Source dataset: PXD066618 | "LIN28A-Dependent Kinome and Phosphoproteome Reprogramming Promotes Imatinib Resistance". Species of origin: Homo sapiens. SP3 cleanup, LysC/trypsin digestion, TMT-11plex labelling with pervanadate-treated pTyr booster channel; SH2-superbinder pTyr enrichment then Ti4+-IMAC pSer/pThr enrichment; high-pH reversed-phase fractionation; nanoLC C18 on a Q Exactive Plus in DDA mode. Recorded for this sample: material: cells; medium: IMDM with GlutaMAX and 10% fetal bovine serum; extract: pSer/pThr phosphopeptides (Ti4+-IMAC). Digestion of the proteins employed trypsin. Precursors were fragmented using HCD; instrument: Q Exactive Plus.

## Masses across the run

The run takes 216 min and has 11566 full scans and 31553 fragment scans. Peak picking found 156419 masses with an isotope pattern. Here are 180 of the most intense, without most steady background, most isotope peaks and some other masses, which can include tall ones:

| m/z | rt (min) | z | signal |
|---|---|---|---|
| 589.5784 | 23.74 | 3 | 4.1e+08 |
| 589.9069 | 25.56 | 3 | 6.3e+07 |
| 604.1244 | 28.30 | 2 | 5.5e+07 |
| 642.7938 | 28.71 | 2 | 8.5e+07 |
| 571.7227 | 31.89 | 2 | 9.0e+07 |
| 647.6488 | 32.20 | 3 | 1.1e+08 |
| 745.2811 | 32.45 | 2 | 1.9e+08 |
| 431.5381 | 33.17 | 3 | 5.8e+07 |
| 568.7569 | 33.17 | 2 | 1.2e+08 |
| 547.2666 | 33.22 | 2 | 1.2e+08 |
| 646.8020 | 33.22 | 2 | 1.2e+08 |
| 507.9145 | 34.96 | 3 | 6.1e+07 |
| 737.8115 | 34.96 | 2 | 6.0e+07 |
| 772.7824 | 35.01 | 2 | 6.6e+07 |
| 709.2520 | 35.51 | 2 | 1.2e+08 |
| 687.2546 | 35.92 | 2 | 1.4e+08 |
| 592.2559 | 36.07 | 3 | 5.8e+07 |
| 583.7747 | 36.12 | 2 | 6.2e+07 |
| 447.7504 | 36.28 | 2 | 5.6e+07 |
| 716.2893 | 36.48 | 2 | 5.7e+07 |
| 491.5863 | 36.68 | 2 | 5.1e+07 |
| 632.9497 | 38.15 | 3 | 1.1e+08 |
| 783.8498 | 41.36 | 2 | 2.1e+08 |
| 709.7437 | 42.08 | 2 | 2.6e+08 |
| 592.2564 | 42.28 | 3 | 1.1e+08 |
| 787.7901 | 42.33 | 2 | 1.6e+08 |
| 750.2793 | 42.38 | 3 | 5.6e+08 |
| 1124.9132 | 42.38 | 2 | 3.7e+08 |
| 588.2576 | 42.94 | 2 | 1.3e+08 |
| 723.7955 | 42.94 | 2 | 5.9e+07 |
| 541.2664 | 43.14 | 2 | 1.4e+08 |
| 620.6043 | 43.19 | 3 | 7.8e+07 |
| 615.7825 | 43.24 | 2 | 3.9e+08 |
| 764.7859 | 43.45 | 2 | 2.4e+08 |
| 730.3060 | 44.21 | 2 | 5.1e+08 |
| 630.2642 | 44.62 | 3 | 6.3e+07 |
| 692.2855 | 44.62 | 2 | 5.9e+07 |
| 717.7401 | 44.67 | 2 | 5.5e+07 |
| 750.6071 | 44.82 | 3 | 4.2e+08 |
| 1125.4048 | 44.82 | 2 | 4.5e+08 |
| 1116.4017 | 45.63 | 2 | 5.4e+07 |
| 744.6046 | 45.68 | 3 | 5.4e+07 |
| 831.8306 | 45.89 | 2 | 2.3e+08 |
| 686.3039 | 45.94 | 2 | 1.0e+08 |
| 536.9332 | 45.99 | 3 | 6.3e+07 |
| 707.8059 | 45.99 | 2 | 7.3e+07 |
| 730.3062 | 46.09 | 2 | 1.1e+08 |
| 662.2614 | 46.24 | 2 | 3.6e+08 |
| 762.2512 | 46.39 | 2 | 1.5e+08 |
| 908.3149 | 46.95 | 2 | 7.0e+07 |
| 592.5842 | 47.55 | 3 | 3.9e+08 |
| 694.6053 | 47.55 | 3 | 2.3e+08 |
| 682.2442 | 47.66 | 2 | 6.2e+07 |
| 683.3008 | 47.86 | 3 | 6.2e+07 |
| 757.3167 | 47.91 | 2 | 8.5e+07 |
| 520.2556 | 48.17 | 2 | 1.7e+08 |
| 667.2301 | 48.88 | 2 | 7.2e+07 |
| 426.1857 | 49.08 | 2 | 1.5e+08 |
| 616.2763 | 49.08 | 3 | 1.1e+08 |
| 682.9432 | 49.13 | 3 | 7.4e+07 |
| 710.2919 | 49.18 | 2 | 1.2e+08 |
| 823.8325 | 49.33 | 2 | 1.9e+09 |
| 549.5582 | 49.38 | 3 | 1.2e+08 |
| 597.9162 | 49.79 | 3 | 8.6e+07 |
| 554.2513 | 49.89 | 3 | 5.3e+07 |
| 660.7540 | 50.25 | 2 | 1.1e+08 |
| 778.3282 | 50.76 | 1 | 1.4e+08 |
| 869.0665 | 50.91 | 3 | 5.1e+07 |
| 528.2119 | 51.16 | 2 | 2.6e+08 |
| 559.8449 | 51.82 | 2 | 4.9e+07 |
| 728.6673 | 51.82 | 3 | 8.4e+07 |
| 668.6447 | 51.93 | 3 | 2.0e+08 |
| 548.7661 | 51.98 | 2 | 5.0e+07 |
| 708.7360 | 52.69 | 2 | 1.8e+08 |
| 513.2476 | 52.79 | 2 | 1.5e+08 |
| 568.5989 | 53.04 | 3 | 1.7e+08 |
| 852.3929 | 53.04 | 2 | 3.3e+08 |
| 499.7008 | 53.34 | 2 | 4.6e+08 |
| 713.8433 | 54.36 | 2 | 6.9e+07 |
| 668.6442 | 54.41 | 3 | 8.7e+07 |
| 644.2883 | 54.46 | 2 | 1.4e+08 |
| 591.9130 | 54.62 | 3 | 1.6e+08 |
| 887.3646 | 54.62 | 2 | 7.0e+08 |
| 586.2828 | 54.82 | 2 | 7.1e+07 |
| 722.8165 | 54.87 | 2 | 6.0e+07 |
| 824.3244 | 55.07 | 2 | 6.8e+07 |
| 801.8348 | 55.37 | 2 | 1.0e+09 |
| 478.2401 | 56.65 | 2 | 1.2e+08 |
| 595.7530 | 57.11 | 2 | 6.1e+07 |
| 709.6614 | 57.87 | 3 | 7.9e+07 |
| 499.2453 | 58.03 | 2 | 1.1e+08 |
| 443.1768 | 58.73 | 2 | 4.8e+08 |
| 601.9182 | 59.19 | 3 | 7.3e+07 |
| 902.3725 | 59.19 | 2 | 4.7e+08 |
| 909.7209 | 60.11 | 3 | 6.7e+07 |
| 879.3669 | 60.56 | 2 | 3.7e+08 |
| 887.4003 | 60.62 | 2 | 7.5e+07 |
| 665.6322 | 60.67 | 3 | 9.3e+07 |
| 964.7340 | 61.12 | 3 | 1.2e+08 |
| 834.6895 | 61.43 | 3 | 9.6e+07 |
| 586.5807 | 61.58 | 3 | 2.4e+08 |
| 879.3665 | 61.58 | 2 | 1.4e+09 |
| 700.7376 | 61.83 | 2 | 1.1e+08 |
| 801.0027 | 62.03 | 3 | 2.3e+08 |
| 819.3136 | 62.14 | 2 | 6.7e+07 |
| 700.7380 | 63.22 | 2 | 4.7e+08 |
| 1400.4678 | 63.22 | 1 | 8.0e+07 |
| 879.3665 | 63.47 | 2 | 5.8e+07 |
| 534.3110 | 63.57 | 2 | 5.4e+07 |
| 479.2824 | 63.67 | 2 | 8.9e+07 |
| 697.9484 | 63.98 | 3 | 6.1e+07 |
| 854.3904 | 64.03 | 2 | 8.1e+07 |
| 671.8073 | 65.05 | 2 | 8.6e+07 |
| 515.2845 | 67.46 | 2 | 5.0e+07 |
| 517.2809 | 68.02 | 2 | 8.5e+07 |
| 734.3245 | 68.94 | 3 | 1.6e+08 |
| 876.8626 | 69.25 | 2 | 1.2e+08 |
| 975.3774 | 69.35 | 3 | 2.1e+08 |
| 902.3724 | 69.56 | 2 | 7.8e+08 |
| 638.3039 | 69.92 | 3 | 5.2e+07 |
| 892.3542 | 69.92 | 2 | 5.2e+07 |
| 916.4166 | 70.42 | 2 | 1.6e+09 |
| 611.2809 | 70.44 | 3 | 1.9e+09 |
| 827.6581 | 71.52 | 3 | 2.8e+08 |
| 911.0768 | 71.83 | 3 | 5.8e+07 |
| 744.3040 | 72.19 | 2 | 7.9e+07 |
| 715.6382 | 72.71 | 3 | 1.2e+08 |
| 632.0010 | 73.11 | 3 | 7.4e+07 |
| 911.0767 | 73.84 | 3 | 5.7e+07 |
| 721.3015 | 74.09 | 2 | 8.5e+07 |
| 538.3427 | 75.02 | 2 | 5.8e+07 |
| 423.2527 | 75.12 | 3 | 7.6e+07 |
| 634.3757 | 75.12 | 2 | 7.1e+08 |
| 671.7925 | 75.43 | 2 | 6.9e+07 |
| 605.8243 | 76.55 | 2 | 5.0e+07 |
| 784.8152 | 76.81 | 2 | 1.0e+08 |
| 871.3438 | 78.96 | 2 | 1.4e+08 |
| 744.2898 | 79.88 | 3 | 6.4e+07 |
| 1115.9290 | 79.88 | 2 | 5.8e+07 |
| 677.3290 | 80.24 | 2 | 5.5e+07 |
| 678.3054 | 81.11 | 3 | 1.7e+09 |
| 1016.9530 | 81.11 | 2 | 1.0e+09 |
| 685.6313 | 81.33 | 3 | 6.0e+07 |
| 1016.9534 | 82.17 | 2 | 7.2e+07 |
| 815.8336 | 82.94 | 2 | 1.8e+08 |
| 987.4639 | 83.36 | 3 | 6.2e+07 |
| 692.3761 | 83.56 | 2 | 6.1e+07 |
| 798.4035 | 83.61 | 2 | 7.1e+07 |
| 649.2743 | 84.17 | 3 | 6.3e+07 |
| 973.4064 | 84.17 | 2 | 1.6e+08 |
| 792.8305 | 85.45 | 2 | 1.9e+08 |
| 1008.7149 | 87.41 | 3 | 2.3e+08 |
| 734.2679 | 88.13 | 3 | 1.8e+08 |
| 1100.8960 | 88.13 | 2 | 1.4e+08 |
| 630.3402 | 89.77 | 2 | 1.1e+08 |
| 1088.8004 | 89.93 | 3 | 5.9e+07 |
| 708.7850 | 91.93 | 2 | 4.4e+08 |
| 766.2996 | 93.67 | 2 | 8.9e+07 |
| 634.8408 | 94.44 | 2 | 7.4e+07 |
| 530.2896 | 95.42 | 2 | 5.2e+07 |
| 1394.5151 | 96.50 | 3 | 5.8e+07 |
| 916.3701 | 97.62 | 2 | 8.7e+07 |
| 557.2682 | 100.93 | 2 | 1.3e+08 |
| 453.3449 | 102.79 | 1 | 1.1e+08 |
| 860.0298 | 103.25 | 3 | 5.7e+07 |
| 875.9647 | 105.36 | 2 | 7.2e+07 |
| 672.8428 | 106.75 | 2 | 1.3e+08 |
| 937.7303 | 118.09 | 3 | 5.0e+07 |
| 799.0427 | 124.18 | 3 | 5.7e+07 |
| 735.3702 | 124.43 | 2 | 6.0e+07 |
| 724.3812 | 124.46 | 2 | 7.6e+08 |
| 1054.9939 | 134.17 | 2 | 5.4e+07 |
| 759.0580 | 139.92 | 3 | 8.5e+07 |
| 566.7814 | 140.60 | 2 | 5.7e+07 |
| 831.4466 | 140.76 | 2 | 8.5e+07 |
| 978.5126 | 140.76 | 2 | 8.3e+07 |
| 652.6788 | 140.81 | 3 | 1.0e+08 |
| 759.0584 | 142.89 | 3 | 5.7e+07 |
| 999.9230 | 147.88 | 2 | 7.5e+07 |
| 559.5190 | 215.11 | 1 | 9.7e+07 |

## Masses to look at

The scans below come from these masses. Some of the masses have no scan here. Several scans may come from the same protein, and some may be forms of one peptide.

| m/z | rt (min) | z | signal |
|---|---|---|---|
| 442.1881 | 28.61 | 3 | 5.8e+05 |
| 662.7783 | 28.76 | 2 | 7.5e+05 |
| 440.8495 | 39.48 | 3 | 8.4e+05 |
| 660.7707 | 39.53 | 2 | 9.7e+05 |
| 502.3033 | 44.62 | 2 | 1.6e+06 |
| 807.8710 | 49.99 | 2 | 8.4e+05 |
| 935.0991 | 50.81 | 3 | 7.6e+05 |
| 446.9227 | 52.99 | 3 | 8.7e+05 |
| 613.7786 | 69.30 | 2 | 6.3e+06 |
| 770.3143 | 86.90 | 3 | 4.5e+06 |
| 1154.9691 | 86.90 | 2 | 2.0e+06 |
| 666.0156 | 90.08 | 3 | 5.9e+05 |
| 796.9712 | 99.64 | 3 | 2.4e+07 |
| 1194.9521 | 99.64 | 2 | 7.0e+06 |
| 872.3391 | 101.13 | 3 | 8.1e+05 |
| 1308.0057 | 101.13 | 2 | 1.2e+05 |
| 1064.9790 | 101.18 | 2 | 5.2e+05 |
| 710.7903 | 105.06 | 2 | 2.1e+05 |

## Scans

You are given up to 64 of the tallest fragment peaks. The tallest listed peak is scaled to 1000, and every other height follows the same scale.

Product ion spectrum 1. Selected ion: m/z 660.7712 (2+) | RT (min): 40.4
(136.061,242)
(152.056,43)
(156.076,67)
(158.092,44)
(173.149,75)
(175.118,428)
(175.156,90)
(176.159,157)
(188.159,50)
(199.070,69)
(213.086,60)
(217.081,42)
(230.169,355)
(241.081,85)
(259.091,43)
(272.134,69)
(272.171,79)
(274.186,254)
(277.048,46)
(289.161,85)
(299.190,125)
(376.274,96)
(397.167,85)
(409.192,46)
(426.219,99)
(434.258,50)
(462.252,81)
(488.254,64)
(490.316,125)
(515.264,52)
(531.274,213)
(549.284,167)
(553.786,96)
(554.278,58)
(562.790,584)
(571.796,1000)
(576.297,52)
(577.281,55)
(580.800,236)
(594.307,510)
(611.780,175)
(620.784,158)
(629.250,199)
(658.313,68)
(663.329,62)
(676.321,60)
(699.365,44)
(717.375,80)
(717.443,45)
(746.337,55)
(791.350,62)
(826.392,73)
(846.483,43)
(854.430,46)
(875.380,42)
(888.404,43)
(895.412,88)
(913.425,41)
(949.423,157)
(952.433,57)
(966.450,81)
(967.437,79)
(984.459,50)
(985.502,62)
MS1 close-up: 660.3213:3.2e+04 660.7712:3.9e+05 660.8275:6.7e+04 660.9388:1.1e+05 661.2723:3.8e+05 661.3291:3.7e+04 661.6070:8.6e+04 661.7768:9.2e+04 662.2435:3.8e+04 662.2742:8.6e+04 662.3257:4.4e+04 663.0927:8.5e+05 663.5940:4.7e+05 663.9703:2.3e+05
Annotated peaks: 158.092: y1-NH3 | 175.118: y1 | 230.169: cleaved tag | 272.134: y2-NH3 | 289.161: y2 | 397.167: b1 | 409.192: y3-NH3 | 426.219: y3 | 462.252: b2-H3PO4 | 577.281: y5-NH3 | 594.307: y5 | 611.780: prec-H3PO4++ | 629.250: b3-H3PO4 | 663.329: y6-H3PO4 | 826.392: y7-H3PO4
Best match: [+229.1629]-S[+79.9663]YS[+79.9663]PAHNR
Conf.: 0.99
Source protein: Thyroid hormone receptor-associated protein 3 (THRAP3, Q9Y2W1)

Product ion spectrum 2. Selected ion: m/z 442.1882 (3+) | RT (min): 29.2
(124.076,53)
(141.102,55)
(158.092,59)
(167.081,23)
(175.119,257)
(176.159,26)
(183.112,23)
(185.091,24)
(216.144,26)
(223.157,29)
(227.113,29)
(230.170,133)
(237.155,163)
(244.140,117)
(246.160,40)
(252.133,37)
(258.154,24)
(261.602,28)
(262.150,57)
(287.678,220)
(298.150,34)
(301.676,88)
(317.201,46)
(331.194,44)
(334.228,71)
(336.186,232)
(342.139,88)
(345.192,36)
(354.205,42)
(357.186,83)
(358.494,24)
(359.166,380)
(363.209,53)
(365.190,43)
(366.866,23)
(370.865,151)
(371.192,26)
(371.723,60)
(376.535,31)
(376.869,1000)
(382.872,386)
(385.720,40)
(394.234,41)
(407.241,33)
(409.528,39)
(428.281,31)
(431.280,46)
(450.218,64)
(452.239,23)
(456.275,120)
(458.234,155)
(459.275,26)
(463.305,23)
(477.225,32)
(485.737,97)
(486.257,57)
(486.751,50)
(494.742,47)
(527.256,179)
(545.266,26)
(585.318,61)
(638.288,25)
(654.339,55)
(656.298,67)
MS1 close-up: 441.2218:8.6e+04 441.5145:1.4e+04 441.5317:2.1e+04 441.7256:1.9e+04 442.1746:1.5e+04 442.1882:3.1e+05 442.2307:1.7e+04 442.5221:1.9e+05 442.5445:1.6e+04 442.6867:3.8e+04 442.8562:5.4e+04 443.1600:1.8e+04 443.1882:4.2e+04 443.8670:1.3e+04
Annotated peaks: 158.092: y1-NH3 | 175.119: y1 | 230.170: cleaved tag | 237.155: b2++ | 244.140: y2-H3PO4 | 301.676: b3++ | 317.201: b1 | 336.186: b4-H3PO4++ | 359.166: y3-H3PO4 | 385.720: b5-H3PO4++ | 409.528: prec-H3PO4+++ | 456.275: b2-NH3 | 458.234: y4-H3PO4 | 585.318: b3-NH3
Best match: [+229.1629]-SRES[+79.9663]VDS[+79.9663]R
Conf.: 0.99
Source protein: Thyroid hormone receptor-associated protein 3 (THRAP3, Q9Y2W1)

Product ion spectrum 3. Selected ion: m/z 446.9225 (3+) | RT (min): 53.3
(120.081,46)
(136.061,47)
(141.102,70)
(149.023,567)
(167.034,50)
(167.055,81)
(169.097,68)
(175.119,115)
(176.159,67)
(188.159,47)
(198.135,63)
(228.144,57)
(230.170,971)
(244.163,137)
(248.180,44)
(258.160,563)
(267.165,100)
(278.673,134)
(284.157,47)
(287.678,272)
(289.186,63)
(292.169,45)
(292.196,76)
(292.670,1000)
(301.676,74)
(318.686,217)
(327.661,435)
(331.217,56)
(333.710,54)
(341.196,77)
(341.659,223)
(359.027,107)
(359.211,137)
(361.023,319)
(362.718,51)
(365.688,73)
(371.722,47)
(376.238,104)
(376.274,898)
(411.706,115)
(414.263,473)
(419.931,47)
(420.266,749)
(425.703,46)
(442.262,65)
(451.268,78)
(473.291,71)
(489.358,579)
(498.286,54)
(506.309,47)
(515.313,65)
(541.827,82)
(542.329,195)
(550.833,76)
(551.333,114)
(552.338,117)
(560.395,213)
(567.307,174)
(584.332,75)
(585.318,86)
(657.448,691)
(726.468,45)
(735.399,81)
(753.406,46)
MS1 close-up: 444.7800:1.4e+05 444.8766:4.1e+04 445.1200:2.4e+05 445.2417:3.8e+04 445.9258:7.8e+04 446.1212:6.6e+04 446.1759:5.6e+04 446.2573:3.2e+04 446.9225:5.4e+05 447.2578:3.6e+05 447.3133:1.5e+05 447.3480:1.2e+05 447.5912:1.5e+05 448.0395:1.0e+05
Annotated peaks: 141.102: internal-PA-CO | 169.097: internal-PA | 230.170: cleaved tag | 258.160: b2++ | 292.670: b3-H3PO4++ | 331.217: a1 | 341.196: b4-H3PO4++ | 341.659: b3++ | 359.211: b1 | 376.274: y1 | 414.263: prec-H3PO4+++ | 425.703: b5++ | 489.358: y2 | 498.286: b2-NH3 | 515.313: b2 | 560.395: y3 | 584.332: b3-H3PO4 | 657.448: y4 | 726.468: y5-H3PO4
Best match: [+229.1629]-ERS[+79.9663]PALK[+229.1629]
Conf.: 0.99
Source protein: Thyroid hormone receptor-associated protein 3 (THRAP3, Q9Y2W1)

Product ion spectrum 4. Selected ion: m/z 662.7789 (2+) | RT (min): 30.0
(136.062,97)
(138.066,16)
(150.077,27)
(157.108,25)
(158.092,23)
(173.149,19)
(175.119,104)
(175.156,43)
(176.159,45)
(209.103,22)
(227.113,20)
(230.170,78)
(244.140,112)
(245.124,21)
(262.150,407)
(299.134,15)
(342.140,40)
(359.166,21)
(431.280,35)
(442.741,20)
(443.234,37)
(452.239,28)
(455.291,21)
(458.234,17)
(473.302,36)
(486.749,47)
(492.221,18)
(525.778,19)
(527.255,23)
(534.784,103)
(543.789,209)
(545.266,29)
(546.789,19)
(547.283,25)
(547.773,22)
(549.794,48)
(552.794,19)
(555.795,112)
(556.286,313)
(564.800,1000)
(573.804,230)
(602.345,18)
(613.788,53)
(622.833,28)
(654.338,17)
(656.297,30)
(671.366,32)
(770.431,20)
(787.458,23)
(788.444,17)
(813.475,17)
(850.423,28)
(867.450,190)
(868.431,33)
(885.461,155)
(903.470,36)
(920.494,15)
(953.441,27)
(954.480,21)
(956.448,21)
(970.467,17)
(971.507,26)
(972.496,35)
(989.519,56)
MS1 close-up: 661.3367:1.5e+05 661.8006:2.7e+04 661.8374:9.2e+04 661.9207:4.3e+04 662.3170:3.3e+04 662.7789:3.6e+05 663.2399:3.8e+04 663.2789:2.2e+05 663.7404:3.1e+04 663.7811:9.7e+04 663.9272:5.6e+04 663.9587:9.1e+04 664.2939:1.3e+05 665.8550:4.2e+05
Annotated peaks: 157.108: y1-H2O | 158.092: y1-NH3 | 175.119: y1 | 230.170: cleaved tag | 244.140: y2-H3PO4 | 359.166: y3-H3PO4 | 443.234: b6-H3PO4++ | 455.291: b2-H2O | 458.234: y4-H3PO4 | 473.302: b2 | 492.221: b6++ | 602.345: b3 | 613.788: prec-H3PO4++ | 671.366: b4-H3PO4 | 770.431: b5-H3PO4 | 885.461: b6-H3PO4
Best match: [+229.1629]-SRES[+79.9663]VDS[+79.9663]R
Conf.: 0.65
Other candidates: [+229.1629]-S[+79.9663]RESVDS[+79.9663]R (0.25)
Positional isomers that this scan does not fully resolve.
Source protein: Thyroid hormone receptor-associated protein 3 (THRAP3, Q9Y2W1)

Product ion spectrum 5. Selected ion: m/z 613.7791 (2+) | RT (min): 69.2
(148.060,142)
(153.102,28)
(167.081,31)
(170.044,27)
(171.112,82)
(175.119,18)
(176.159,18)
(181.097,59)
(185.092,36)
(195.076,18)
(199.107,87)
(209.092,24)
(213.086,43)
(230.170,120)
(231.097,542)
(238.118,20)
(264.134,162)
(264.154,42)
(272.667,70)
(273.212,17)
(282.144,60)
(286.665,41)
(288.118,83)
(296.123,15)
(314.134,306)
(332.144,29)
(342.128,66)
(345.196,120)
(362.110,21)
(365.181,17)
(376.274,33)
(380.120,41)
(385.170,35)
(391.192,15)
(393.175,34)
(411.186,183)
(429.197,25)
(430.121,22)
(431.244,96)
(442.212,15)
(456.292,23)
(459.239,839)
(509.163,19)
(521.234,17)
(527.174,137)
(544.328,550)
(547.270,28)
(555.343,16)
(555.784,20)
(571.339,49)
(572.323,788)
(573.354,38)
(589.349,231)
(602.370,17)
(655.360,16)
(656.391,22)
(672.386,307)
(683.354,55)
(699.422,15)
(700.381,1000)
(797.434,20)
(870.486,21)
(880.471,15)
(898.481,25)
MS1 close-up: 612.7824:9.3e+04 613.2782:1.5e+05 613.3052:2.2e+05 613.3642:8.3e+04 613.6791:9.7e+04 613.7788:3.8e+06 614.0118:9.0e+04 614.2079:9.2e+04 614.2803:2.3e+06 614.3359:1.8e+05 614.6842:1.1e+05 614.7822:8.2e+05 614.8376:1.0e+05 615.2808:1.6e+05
Annotated peaks: 148.060: y1 | 171.112: internal-PT-CO | 181.097: internal-PT-H2O | 199.107: internal-PT | 230.170: cleaved tag | 231.097: y2-H3PO4 | 332.144: y3-H3PO4 | 345.196: b1 | 362.110: internal-PTT[+79.9663]-H2O | 380.120: internal-PTT[+79.9663] | 429.197: y4-H3PO4 | 430.121: y3 | 431.244: a2 | 442.212: b2-NH3 | 459.239: b2 | 509.163: y4-H2O | 527.174: y4 | 544.328: a3 | 572.323: b3 | 672.386: a4 | 683.354: b4-NH3 | 700.381: b4 | 797.434: b5 | 870.486: a6 | 880.471: b6-H2O | 898.481: b6
Best match: [+229.1629]-DNIQPTT[+79.9663]E
Conf.: 0.99
Source protein: Thyroid hormone receptor-associated protein 3 (THRAP3, Q9Y2W1)

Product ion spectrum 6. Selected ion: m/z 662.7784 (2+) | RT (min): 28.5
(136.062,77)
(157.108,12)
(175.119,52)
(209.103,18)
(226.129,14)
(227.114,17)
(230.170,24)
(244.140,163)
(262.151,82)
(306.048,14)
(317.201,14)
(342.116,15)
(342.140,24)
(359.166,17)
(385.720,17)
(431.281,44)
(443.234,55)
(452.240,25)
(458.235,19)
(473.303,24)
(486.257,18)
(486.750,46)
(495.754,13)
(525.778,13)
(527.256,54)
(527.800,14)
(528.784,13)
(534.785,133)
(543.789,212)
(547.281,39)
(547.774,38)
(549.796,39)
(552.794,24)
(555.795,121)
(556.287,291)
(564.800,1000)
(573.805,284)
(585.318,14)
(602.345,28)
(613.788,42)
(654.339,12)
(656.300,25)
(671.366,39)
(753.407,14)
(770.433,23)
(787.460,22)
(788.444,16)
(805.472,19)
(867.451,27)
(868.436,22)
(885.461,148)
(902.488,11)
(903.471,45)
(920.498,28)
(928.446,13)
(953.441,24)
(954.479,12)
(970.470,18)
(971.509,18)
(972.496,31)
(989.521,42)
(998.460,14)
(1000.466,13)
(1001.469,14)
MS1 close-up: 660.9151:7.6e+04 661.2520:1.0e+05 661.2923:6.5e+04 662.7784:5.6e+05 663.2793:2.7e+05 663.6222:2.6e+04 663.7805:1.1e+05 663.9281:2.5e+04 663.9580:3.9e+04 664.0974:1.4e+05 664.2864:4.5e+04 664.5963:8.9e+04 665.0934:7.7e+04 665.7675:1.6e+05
Annotated peaks: 157.108: y1-H2O | 175.119: y1 | 230.170: cleaved tag | 244.140: y2-H3PO4 | 317.201: b1 | 342.116: y2 | 359.166: y3-H3PO4 | 385.720: b5-H3PO4++ | 443.234: b6-H3PO4++ | 458.235: y4-H3PO4 | 473.303: b2 | 585.318: b3-NH3 | 602.345: b3 | 613.788: prec-H3PO4++ | 671.366: b4-H3PO4 | 770.433: b5-H3PO4 | 885.461: b6-H3PO4
Best match: [+229.1629]-SRES[+79.9663]VDS[+79.9663]R
Conf.: 0.99
Source protein: Thyroid hormone receptor-associated protein 3 (THRAP3, Q9Y2W1)

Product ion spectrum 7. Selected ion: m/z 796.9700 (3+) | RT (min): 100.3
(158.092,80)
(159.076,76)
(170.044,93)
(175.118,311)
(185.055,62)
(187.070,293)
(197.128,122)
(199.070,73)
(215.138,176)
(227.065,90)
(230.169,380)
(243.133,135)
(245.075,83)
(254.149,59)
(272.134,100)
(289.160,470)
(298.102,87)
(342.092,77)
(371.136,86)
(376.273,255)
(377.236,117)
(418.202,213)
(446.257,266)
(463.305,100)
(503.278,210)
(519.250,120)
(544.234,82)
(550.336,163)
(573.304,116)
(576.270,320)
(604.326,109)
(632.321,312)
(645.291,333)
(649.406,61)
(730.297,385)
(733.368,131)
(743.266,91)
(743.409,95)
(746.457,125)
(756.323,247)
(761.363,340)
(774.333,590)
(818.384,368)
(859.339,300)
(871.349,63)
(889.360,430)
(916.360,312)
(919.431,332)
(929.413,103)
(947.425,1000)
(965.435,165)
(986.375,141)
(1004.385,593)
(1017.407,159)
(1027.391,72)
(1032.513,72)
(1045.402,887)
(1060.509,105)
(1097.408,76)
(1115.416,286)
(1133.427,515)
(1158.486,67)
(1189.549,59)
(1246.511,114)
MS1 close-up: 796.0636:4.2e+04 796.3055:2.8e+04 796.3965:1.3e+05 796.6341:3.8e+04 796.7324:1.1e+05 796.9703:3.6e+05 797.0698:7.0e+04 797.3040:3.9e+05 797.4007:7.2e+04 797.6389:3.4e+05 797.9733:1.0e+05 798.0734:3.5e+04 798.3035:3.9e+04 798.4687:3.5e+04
Annotated peaks: 158.092: y1-NH3 | 159.076: internal-GT | 175.118: y1 | 187.070: internal-GE | 215.138: internal-EI-CO | 227.065: internal-ED-H2O | 230.169: cleaved tag | 243.133: internal-EI | 245.075: internal-ED | 272.134: y2-NH3 | 289.160: y2 | 377.236: b1 | 418.202: y3 | 446.257: b2-H3PO4 | 503.278: b3-H3PO4 | 519.250: y4 | 544.234: b2 | 576.270: y5 | 632.321: b4-H3PO4 | 645.291: y6-H3PO4 | 730.297: b4 | 743.266: y6 | 761.363: b5-H3PO4 | 774.333: y7-H3PO4 | 818.384: b6-H3PO4 | 859.339: b5 | 889.360: y8-H3PO4 | 916.360: b6 | 947.425: b7-H3PO4 | 1004.385: y9-H3PO4 | 1017.407: a7 | 1027.391: b7-H2O | 1045.402: b7 | 1060.509: b8-H3PO4 | 1133.427: y10-H3PO4 | 1158.486: b8 | 1189.549: b9-H3PO4 | 1246.511: y11-H3PO4
Best match: [+229.1629]-FS[+79.9663]GEEGEIEDDES[+79.9663]GTENR
Conf.: 0.99
Source protein: Thyroid hormone receptor-associated protein 3 (THRAP3, Q9Y2W1)

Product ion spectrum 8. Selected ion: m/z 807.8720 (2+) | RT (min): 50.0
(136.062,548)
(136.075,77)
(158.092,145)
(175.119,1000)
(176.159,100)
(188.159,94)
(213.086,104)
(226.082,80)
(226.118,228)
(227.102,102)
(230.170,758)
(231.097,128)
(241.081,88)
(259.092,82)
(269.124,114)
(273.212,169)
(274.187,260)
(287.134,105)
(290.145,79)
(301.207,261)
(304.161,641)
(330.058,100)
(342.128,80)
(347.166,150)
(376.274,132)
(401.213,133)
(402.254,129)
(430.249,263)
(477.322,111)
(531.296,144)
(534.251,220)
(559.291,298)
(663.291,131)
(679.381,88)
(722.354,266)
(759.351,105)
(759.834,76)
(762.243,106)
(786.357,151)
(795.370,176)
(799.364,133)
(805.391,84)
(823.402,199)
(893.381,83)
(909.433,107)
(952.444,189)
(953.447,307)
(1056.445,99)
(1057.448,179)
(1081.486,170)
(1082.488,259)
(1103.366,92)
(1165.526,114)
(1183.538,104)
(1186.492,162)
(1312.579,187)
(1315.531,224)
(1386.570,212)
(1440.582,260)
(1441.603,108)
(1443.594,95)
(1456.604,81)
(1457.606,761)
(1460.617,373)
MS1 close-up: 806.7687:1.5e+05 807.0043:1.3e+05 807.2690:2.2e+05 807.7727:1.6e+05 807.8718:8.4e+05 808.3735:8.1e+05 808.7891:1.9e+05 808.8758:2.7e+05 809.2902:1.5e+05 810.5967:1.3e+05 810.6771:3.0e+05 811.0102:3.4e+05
Annotated peaks: 136.075: Y immonium | 158.092: y1-NH3 | 175.119: y1 | 230.170: cleaved tag | 273.212: a1 | 287.134: y2-NH3 | 301.207: b1 | 304.161: y2 | 402.254: a2 | 430.249: b2 | 531.296: a3 | 534.251: y4 | 559.291: b3 | 663.291: y5 | 722.354: b4 | 805.391: b5-H2O | 823.402: b5 | 893.381: y7 | 952.444: b6 | 1056.445: y8 | 1081.486: b7
Best match: [+229.1629]-AEEYTEETEER
Conf.: 0.99
Source protein: Thyroid hormone receptor-associated protein 3 (THRAP3, Q9Y2W1)

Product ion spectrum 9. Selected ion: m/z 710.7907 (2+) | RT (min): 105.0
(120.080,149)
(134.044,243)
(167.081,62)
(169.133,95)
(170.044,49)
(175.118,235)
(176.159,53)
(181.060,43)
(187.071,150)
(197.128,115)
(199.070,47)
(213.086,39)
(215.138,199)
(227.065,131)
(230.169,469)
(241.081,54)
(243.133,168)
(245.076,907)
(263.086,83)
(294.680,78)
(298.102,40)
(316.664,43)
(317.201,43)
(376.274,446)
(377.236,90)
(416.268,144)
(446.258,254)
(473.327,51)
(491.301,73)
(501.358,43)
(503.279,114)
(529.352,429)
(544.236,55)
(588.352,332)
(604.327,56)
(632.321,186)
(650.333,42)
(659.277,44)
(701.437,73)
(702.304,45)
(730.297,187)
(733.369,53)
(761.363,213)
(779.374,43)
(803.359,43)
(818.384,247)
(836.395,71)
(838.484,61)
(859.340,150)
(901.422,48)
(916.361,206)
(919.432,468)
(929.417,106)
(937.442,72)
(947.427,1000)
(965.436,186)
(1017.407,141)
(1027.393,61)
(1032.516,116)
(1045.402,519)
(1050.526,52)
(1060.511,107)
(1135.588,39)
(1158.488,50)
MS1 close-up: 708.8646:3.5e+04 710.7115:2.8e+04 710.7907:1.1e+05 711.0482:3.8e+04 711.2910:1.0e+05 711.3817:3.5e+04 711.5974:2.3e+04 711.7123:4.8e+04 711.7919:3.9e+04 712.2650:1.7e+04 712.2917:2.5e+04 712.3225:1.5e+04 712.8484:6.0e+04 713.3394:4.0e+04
Relative to scan 7, the neutral mass is about 968.32 Da lighter. The peaks in common include that scan's b1, b2, b4, b5, b6, b7 and b8.
Annotated peaks: 120.080: F immonium | 134.044: y1 | 187.071: internal-GE | 215.138: internal-EI-CO | 230.169: cleaved tag | 243.133: internal-EI | 245.076: y2-H2O | 263.086: y2 | 377.236: b1 | 446.258: b2-H3PO4 | 503.279: b3-H3PO4 | 544.236: b2 | 632.321: b4-H3PO4 | 702.304: a4 | 730.297: b4 | 761.363: b5-H3PO4 | 818.384: b6-H3PO4 | 859.340: b5 | 916.361: b6 | 947.427: b7-H3PO4 | 1017.407: a7 | 1027.393: b7-H2O | 1045.402: b7 | 1060.511: b8-H3PO4 | 1158.488: b8
Best match: [+229.1629]-FS[+79.9663]GEEGEIED
Conf.: 0.99
Source protein: Thyroid hormone receptor-associated protein 3 (THRAP3, Q9Y2W1)

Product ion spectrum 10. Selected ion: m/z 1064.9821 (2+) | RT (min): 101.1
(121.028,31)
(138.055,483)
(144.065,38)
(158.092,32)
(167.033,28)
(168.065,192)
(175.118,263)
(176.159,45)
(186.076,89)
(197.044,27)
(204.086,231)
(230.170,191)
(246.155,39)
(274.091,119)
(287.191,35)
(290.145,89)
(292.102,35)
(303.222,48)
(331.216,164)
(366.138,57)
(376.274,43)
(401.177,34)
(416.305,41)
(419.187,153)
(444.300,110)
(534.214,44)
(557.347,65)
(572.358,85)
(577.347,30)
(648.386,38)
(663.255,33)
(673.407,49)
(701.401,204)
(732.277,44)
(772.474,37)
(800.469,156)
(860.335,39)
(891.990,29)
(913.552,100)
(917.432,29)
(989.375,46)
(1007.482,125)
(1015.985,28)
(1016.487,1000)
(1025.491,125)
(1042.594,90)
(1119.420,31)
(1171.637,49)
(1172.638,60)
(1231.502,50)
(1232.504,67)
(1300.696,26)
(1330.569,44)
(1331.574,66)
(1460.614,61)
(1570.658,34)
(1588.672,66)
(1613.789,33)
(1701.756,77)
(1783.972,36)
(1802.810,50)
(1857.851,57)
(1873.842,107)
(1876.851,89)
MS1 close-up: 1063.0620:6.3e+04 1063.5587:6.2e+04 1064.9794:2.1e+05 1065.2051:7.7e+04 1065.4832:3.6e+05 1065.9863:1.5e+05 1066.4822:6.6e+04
Annotated peaks: 158.092: y1-NH3 | 175.118: y1 | 230.170: cleaved tag | 290.145: y2 | 303.222: a1 | 331.216: b1 | 401.177: y3-H2O | 416.305: a2 | 419.187: y3 | 444.300: b2 | 534.214: y4 | 572.358: b3 | 663.255: y5 | 673.407: a4 | 701.401: b4 | 732.277: y6-H3PO4 | 772.474: a5 | 800.469: b5 | 860.335: y7-H3PO4 | 913.552: b6 | 989.375: y8-H3PO4 | 1015.985: prec-H3PO4++ | 1042.594: b7 | 1171.637: b8 | 1172.638: b8 iso1 | 1231.502: y10-H3PO4 | 1232.504: y10-H3PO4 iso1 | 1330.569: y11-H3PO4 | 1331.574: y11-H3PO4 iso1
Best match: [+229.1629]-TIQEVLEEQS[+79.9663]EDEDR
Conf.: 0.99
Source protein: DNA ligase 1 (LIG1, P18858)

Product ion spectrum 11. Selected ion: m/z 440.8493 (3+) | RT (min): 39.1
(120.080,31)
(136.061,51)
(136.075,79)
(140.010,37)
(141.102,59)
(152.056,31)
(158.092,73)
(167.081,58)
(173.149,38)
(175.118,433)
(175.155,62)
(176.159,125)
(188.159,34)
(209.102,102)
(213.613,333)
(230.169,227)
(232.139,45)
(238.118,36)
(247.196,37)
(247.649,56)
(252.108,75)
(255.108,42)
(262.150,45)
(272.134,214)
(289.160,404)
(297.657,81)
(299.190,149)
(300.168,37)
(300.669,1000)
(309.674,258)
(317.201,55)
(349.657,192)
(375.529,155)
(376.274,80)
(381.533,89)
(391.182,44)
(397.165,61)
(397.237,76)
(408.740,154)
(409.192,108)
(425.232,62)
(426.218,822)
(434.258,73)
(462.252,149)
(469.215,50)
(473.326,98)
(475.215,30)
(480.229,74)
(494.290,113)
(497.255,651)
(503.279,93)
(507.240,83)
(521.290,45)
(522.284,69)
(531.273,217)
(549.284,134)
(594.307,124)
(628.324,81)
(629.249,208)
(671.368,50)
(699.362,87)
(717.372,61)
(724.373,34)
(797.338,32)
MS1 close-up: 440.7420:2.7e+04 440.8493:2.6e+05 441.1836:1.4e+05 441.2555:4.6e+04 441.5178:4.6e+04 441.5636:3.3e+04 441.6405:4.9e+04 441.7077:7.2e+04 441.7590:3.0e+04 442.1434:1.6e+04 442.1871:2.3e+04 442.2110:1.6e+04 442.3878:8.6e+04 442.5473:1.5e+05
The same neutral mass as scan 1, at another charge. Shared peaks include that scan's b1, y1, y2, y3 and y5.
Annotated peaks: 136.075: Y immonium | 158.092: y1-NH3 | 175.118: y1 | 209.102: internal-AH | 213.613: y3++ | 230.169: cleaved tag | 252.108: internal-HN | 272.134: y2-NH3 | 289.160: y2 | 297.657: y5++ | 397.165: b1 | 409.192: y3-NH3 | 426.218: y3 | 462.252: b2-H3PO4 | 480.229: y4-NH3 | 497.255: y4 | 594.307: y5 | 629.249: b3-H3PO4 | 797.338: b5-H3PO4
Best match: [+229.1629]-S[+79.9663]YS[+79.9663]PAHNR
Conf.: 0.95
Source protein: Thyroid hormone receptor-associated protein 3 (THRAP3, Q9Y2W1)

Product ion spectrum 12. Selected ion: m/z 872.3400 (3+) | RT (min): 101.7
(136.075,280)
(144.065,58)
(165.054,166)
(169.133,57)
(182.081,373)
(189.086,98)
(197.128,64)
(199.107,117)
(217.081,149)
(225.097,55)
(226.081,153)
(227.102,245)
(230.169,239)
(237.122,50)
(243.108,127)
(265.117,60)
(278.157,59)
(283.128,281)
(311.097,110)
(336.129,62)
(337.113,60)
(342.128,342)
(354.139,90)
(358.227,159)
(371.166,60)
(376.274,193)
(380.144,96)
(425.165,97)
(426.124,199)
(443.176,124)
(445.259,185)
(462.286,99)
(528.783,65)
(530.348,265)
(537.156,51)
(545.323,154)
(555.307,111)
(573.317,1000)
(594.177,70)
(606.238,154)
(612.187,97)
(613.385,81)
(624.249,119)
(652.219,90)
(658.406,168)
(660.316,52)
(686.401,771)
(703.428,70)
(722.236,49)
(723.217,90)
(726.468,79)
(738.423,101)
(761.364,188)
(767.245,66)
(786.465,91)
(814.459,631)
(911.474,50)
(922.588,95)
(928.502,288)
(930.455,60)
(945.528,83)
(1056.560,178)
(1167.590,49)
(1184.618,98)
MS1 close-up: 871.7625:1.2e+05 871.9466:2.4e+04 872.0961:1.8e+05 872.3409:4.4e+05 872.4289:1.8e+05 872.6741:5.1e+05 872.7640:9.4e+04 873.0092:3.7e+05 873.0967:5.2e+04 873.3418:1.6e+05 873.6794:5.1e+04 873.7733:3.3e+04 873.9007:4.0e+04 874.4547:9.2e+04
Annotated peaks: 136.075: Y immonium | 182.081: y1 | 189.086: internal-DT-CO | 199.107: internal-PE-CO | 217.081: internal-DT | 227.102: internal-PE | 230.169: cleaved tag | 243.108: internal-QN | 265.117: y2-H2O | 283.128: y2 | 342.128: internal-DPE | 358.227: b1 | 371.166: internal-QNQ | 380.144: y3-H2O | 443.176: internal-PEDT | 445.259: b2 | 545.323: a3 | 555.307: b3-H2O | 573.317: b3 | 606.238: y5-H2O | 624.249: y5 | 658.406: a4 | 686.401: b4 | 786.465: a5 | 814.459: b5 | 911.474: b6-NH3 | 928.502: b6 | 1056.560: b7 | 1167.590: b8-NH3 | 1184.618: b8
Best match: [+229.1629]-QSQIQNQQGEDS[+79.9663]GS[+79.9663]DPEDTY
Conf.: 0.98
Source protein: DNA ligase 1 (LIG1, P18858)

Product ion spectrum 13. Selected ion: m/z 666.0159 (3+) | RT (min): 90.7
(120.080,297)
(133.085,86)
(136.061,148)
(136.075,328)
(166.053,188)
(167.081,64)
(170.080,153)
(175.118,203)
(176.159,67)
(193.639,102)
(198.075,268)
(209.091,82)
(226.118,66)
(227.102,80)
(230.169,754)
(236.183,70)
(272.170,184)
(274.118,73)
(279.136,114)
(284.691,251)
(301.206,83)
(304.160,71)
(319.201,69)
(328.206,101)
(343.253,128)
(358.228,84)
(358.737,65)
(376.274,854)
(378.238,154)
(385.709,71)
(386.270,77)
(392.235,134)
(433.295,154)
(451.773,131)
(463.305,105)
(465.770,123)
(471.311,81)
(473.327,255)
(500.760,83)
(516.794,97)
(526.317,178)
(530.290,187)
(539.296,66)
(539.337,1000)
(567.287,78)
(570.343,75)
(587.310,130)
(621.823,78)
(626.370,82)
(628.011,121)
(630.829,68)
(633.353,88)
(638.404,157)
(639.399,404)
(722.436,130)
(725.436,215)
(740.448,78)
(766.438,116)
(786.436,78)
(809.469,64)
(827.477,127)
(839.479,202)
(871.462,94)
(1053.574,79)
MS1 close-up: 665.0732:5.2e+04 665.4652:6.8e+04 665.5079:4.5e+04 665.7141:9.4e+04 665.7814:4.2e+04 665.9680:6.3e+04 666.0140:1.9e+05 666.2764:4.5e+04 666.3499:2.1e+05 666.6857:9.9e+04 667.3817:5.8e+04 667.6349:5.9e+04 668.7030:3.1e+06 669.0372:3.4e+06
Annotated peaks: 120.080: F immonium | 136.075: Y immonium | 193.639: b1++ | 230.169: cleaved tag | 284.691: b3-H3PO4++ | 328.206: b4-H3PO4++ | 376.274: y1 | 386.270: b1 | 392.235: b5-H3PO4++ | 465.770: b6-H3PO4++ | 530.290: b7-H3PO4++ | 539.337: y2 | 587.310: b8-H3PO4++ | 630.829: b9-H3PO4++ | 633.353: prec-H3PO4+++ | 638.404: y3 | 725.436: y4 | 839.479: y5
Best match: [+229.1629]-RLS[+79.9663]SQFENSVYK[+229.1629]
Conf.: 0.90
Other candidates: [+229.1629]-RLSS[+79.9663]QFENSVYK[+229.1629] (0.05)
Positional isomers that this scan does not fully resolve.
Source protein: MORC family CW-type zinc finger protein 3 (MORC3, Q14149)

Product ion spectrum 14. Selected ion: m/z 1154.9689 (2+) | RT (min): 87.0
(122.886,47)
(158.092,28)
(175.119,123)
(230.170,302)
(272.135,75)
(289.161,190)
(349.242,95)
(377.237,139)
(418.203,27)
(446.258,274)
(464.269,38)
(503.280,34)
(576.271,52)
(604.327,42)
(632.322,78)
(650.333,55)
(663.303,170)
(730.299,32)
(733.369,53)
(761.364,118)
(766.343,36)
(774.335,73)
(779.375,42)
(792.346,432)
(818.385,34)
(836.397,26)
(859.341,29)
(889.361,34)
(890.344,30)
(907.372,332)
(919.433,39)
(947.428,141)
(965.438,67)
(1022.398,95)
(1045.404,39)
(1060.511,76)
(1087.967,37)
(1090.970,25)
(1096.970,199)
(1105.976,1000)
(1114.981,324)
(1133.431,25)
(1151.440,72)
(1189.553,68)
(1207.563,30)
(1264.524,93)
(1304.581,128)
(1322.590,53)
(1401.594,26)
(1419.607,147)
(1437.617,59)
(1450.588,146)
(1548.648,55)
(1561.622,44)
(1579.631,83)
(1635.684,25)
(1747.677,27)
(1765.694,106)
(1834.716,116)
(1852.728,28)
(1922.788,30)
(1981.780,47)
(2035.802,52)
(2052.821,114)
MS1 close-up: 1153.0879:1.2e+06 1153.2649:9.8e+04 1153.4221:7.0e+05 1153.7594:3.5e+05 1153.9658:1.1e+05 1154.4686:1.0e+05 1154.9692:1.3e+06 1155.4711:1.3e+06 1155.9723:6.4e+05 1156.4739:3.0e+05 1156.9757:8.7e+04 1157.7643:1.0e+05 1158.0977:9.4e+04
Compared with scan 7, the neutral mass is about 79.96 Da lighter. Shared peaks include scan 7's b1, b4, b5, b7, y1, y2, y3 and y5. Shifted by that mass: scan 7's y6 to 663.303.
Annotated peaks: 158.092: y1-NH3 | 175.119: y1 | 230.170: cleaved tag | 272.135: y2-NH3 | 289.161: y2 | 349.242: a1 | 377.237: b1 | 418.203: y3 | 446.258: b2-H3PO4 | 503.280: b3-H3PO4 | 576.271: y5 | 632.322: b4-H3PO4 | 663.303: y6 | 730.299: b4 | 761.364: b5-H3PO4 | 774.335: y7-H2O | 792.346: y7 | 818.385: b6-H3PO4 | 859.341: b5 | 889.361: y8-H2O | 890.344: y8-NH3 | 907.372: y8 | 947.428: b7-H3PO4 | 1022.398: y9 | 1045.404: b7 | 1060.511: b8-H3PO4 | 1105.976: prec-H3PO4++ | 1133.431: y10-H2O | 1151.440: y10 | 1189.553: b9-H3PO4 | 1264.524: y11 | 1304.581: b10-H3PO4 | 1419.607: b11-H3PO4 | 1450.588: y13 | 1548.648: b12-H3PO4 | 1561.622: y14-H2O | 1579.631: y14 | 1635.684: b13-H3PO4 | 1747.677: y16-H2O | 1765.694: y16 | 1834.716: y17-H3PO4 | 1922.788: b16-H3PO4
Best match: [+229.1629]-FS[+79.9663]GEEGEIEDDESGTENR
Conf.: 0.99
Source protein: Thyroid hormone receptor-associated protein 3 (THRAP3, Q9Y2W1)

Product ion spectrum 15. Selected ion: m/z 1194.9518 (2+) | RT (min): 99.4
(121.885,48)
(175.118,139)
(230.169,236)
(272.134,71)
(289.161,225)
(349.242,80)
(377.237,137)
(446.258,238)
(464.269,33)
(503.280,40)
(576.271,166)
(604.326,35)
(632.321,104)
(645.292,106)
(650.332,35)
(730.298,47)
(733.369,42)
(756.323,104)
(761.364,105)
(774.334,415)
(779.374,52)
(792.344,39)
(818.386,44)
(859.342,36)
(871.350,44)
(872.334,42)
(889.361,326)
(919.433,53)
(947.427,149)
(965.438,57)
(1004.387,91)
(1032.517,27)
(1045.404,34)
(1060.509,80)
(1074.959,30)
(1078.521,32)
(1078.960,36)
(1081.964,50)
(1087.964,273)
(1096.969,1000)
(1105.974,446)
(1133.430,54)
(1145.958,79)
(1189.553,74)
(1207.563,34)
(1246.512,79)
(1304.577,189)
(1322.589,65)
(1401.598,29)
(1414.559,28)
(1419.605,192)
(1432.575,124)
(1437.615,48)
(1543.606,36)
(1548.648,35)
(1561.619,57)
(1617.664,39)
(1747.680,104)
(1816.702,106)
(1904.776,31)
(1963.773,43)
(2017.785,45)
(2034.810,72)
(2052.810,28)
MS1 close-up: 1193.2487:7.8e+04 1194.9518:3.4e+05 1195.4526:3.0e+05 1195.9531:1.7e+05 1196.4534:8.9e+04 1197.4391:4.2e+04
The same neutral mass as scan 7, in a different charge state. Recurring here: scan 7's b1, b4, b5, b7, y1, y2 and y5.
Annotated peaks: 175.118: y1 | 230.169: cleaved tag | 272.134: y2-NH3 | 289.161: y2 | 349.242: a1 | 377.237: b1 | 446.258: b2-H3PO4 | 503.280: b3-H3PO4 | 576.271: y5 | 632.321: b4-H3PO4 | 645.292: y6-H3PO4 | 730.298: b4 | 761.364: b5-H3PO4 | 774.334: y7-H3PO4 | 818.386: b6-H3PO4 | 859.342: b5 | 889.361: y8-H3PO4 | 947.427: b7-H3PO4 | 1004.387: y9-H3PO4 | 1045.404: b7 | 1060.509: b8-H3PO4 | 1133.430: y10-H3PO4 | 1145.958: prec-H3PO4++ | 1189.553: b9-H3PO4 | 1246.512: y11-H3PO4 | 1304.577: b10-H3PO4 | 1419.605: b11-H3PO4 | 1432.575: y13-H3PO4 | 1548.648: b12-H3PO4 | 1561.619: y14-H3PO4 | 1747.680: y16-H3PO4
Best match: [+229.1629]-FS[+79.9663]GEEGEIEDDES[+79.9663]GTENR
Conf.: 0.98
Source protein: Thyroid hormone receptor-associated protein 3 (THRAP3, Q9Y2W1)

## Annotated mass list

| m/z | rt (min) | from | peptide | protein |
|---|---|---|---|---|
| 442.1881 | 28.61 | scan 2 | [+229.1629]-SRES[+79.9663]VDS[+79.9663]R | THRAP3 |
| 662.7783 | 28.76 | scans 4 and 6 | [+229.1629]-SRES[+79.9663]VDS[+79.9663]R | THRAP3 |
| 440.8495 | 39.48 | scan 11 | [+229.1629]-S[+79.9663]YS[+79.9663]PAHNR | THRAP3 |
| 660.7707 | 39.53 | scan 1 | [+229.1629]-S[+79.9663]YS[+79.9663]PAHNR | THRAP3 |
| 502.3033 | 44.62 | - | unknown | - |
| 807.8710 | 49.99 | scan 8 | [+229.1629]-AEEYTEETEER | THRAP3 |
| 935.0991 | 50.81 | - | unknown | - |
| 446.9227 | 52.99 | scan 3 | [+229.1629]-ERS[+79.9663]PALK[+229.1629] | THRAP3 |
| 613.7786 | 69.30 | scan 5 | [+229.1629]-DNIQPTT[+79.9663]E | THRAP3 |
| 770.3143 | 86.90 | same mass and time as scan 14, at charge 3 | [+229.1629]-FS[+79.9663]GEEGEIEDDESGTENR | THRAP3 |
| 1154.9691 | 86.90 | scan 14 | [+229.1629]-FS[+79.9663]GEEGEIEDDESGTENR | THRAP3 |
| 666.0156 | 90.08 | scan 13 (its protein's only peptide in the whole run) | [+229.1629]-RLS[+79.9663]SQFENSVYK[+229.1629] (site uncertain) | MORC3 (rests on one peptide) |
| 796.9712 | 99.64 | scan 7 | [+229.1629]-FS[+79.9663]GEEGEIEDDES[+79.9663]GTENR | THRAP3 |
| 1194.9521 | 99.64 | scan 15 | [+229.1629]-FS[+79.9663]GEEGEIEDDES[+79.9663]GTENR | THRAP3 |
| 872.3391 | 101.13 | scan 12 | [+229.1629]-QSQIQNQQGEDS[+79.9663]GS[+79.9663]DPEDTY | LIG1 |
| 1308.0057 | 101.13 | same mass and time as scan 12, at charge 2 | [+229.1629]-QSQIQNQQGEDS[+79.9663]GS[+79.9663]DPEDTY | LIG1 |
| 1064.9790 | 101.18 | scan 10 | [+229.1629]-TIQEVLEEQS[+79.9663]EDEDR | LIG1 |
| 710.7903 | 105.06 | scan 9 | [+229.1629]-FS[+79.9663]GEEGEIED | THRAP3 |

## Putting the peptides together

- Scans 1, 2, 3, 4, 5, 6, 7, 8, 9, 11, 14 and 15: 7 peptides of Thyroid hormone receptor-associated protein 3 (THRAP3, Q9Y2W1). These scans cover residues 53-60, 246-252, 737-744, 792-802, 927-944 and 948-955 of its 955 residues.
- Scans 10 and 12: 2 peptides of DNA ligase 1 (LIG1, P18858). These scans cover residues 132-146 and 900-919 of its 919 residues.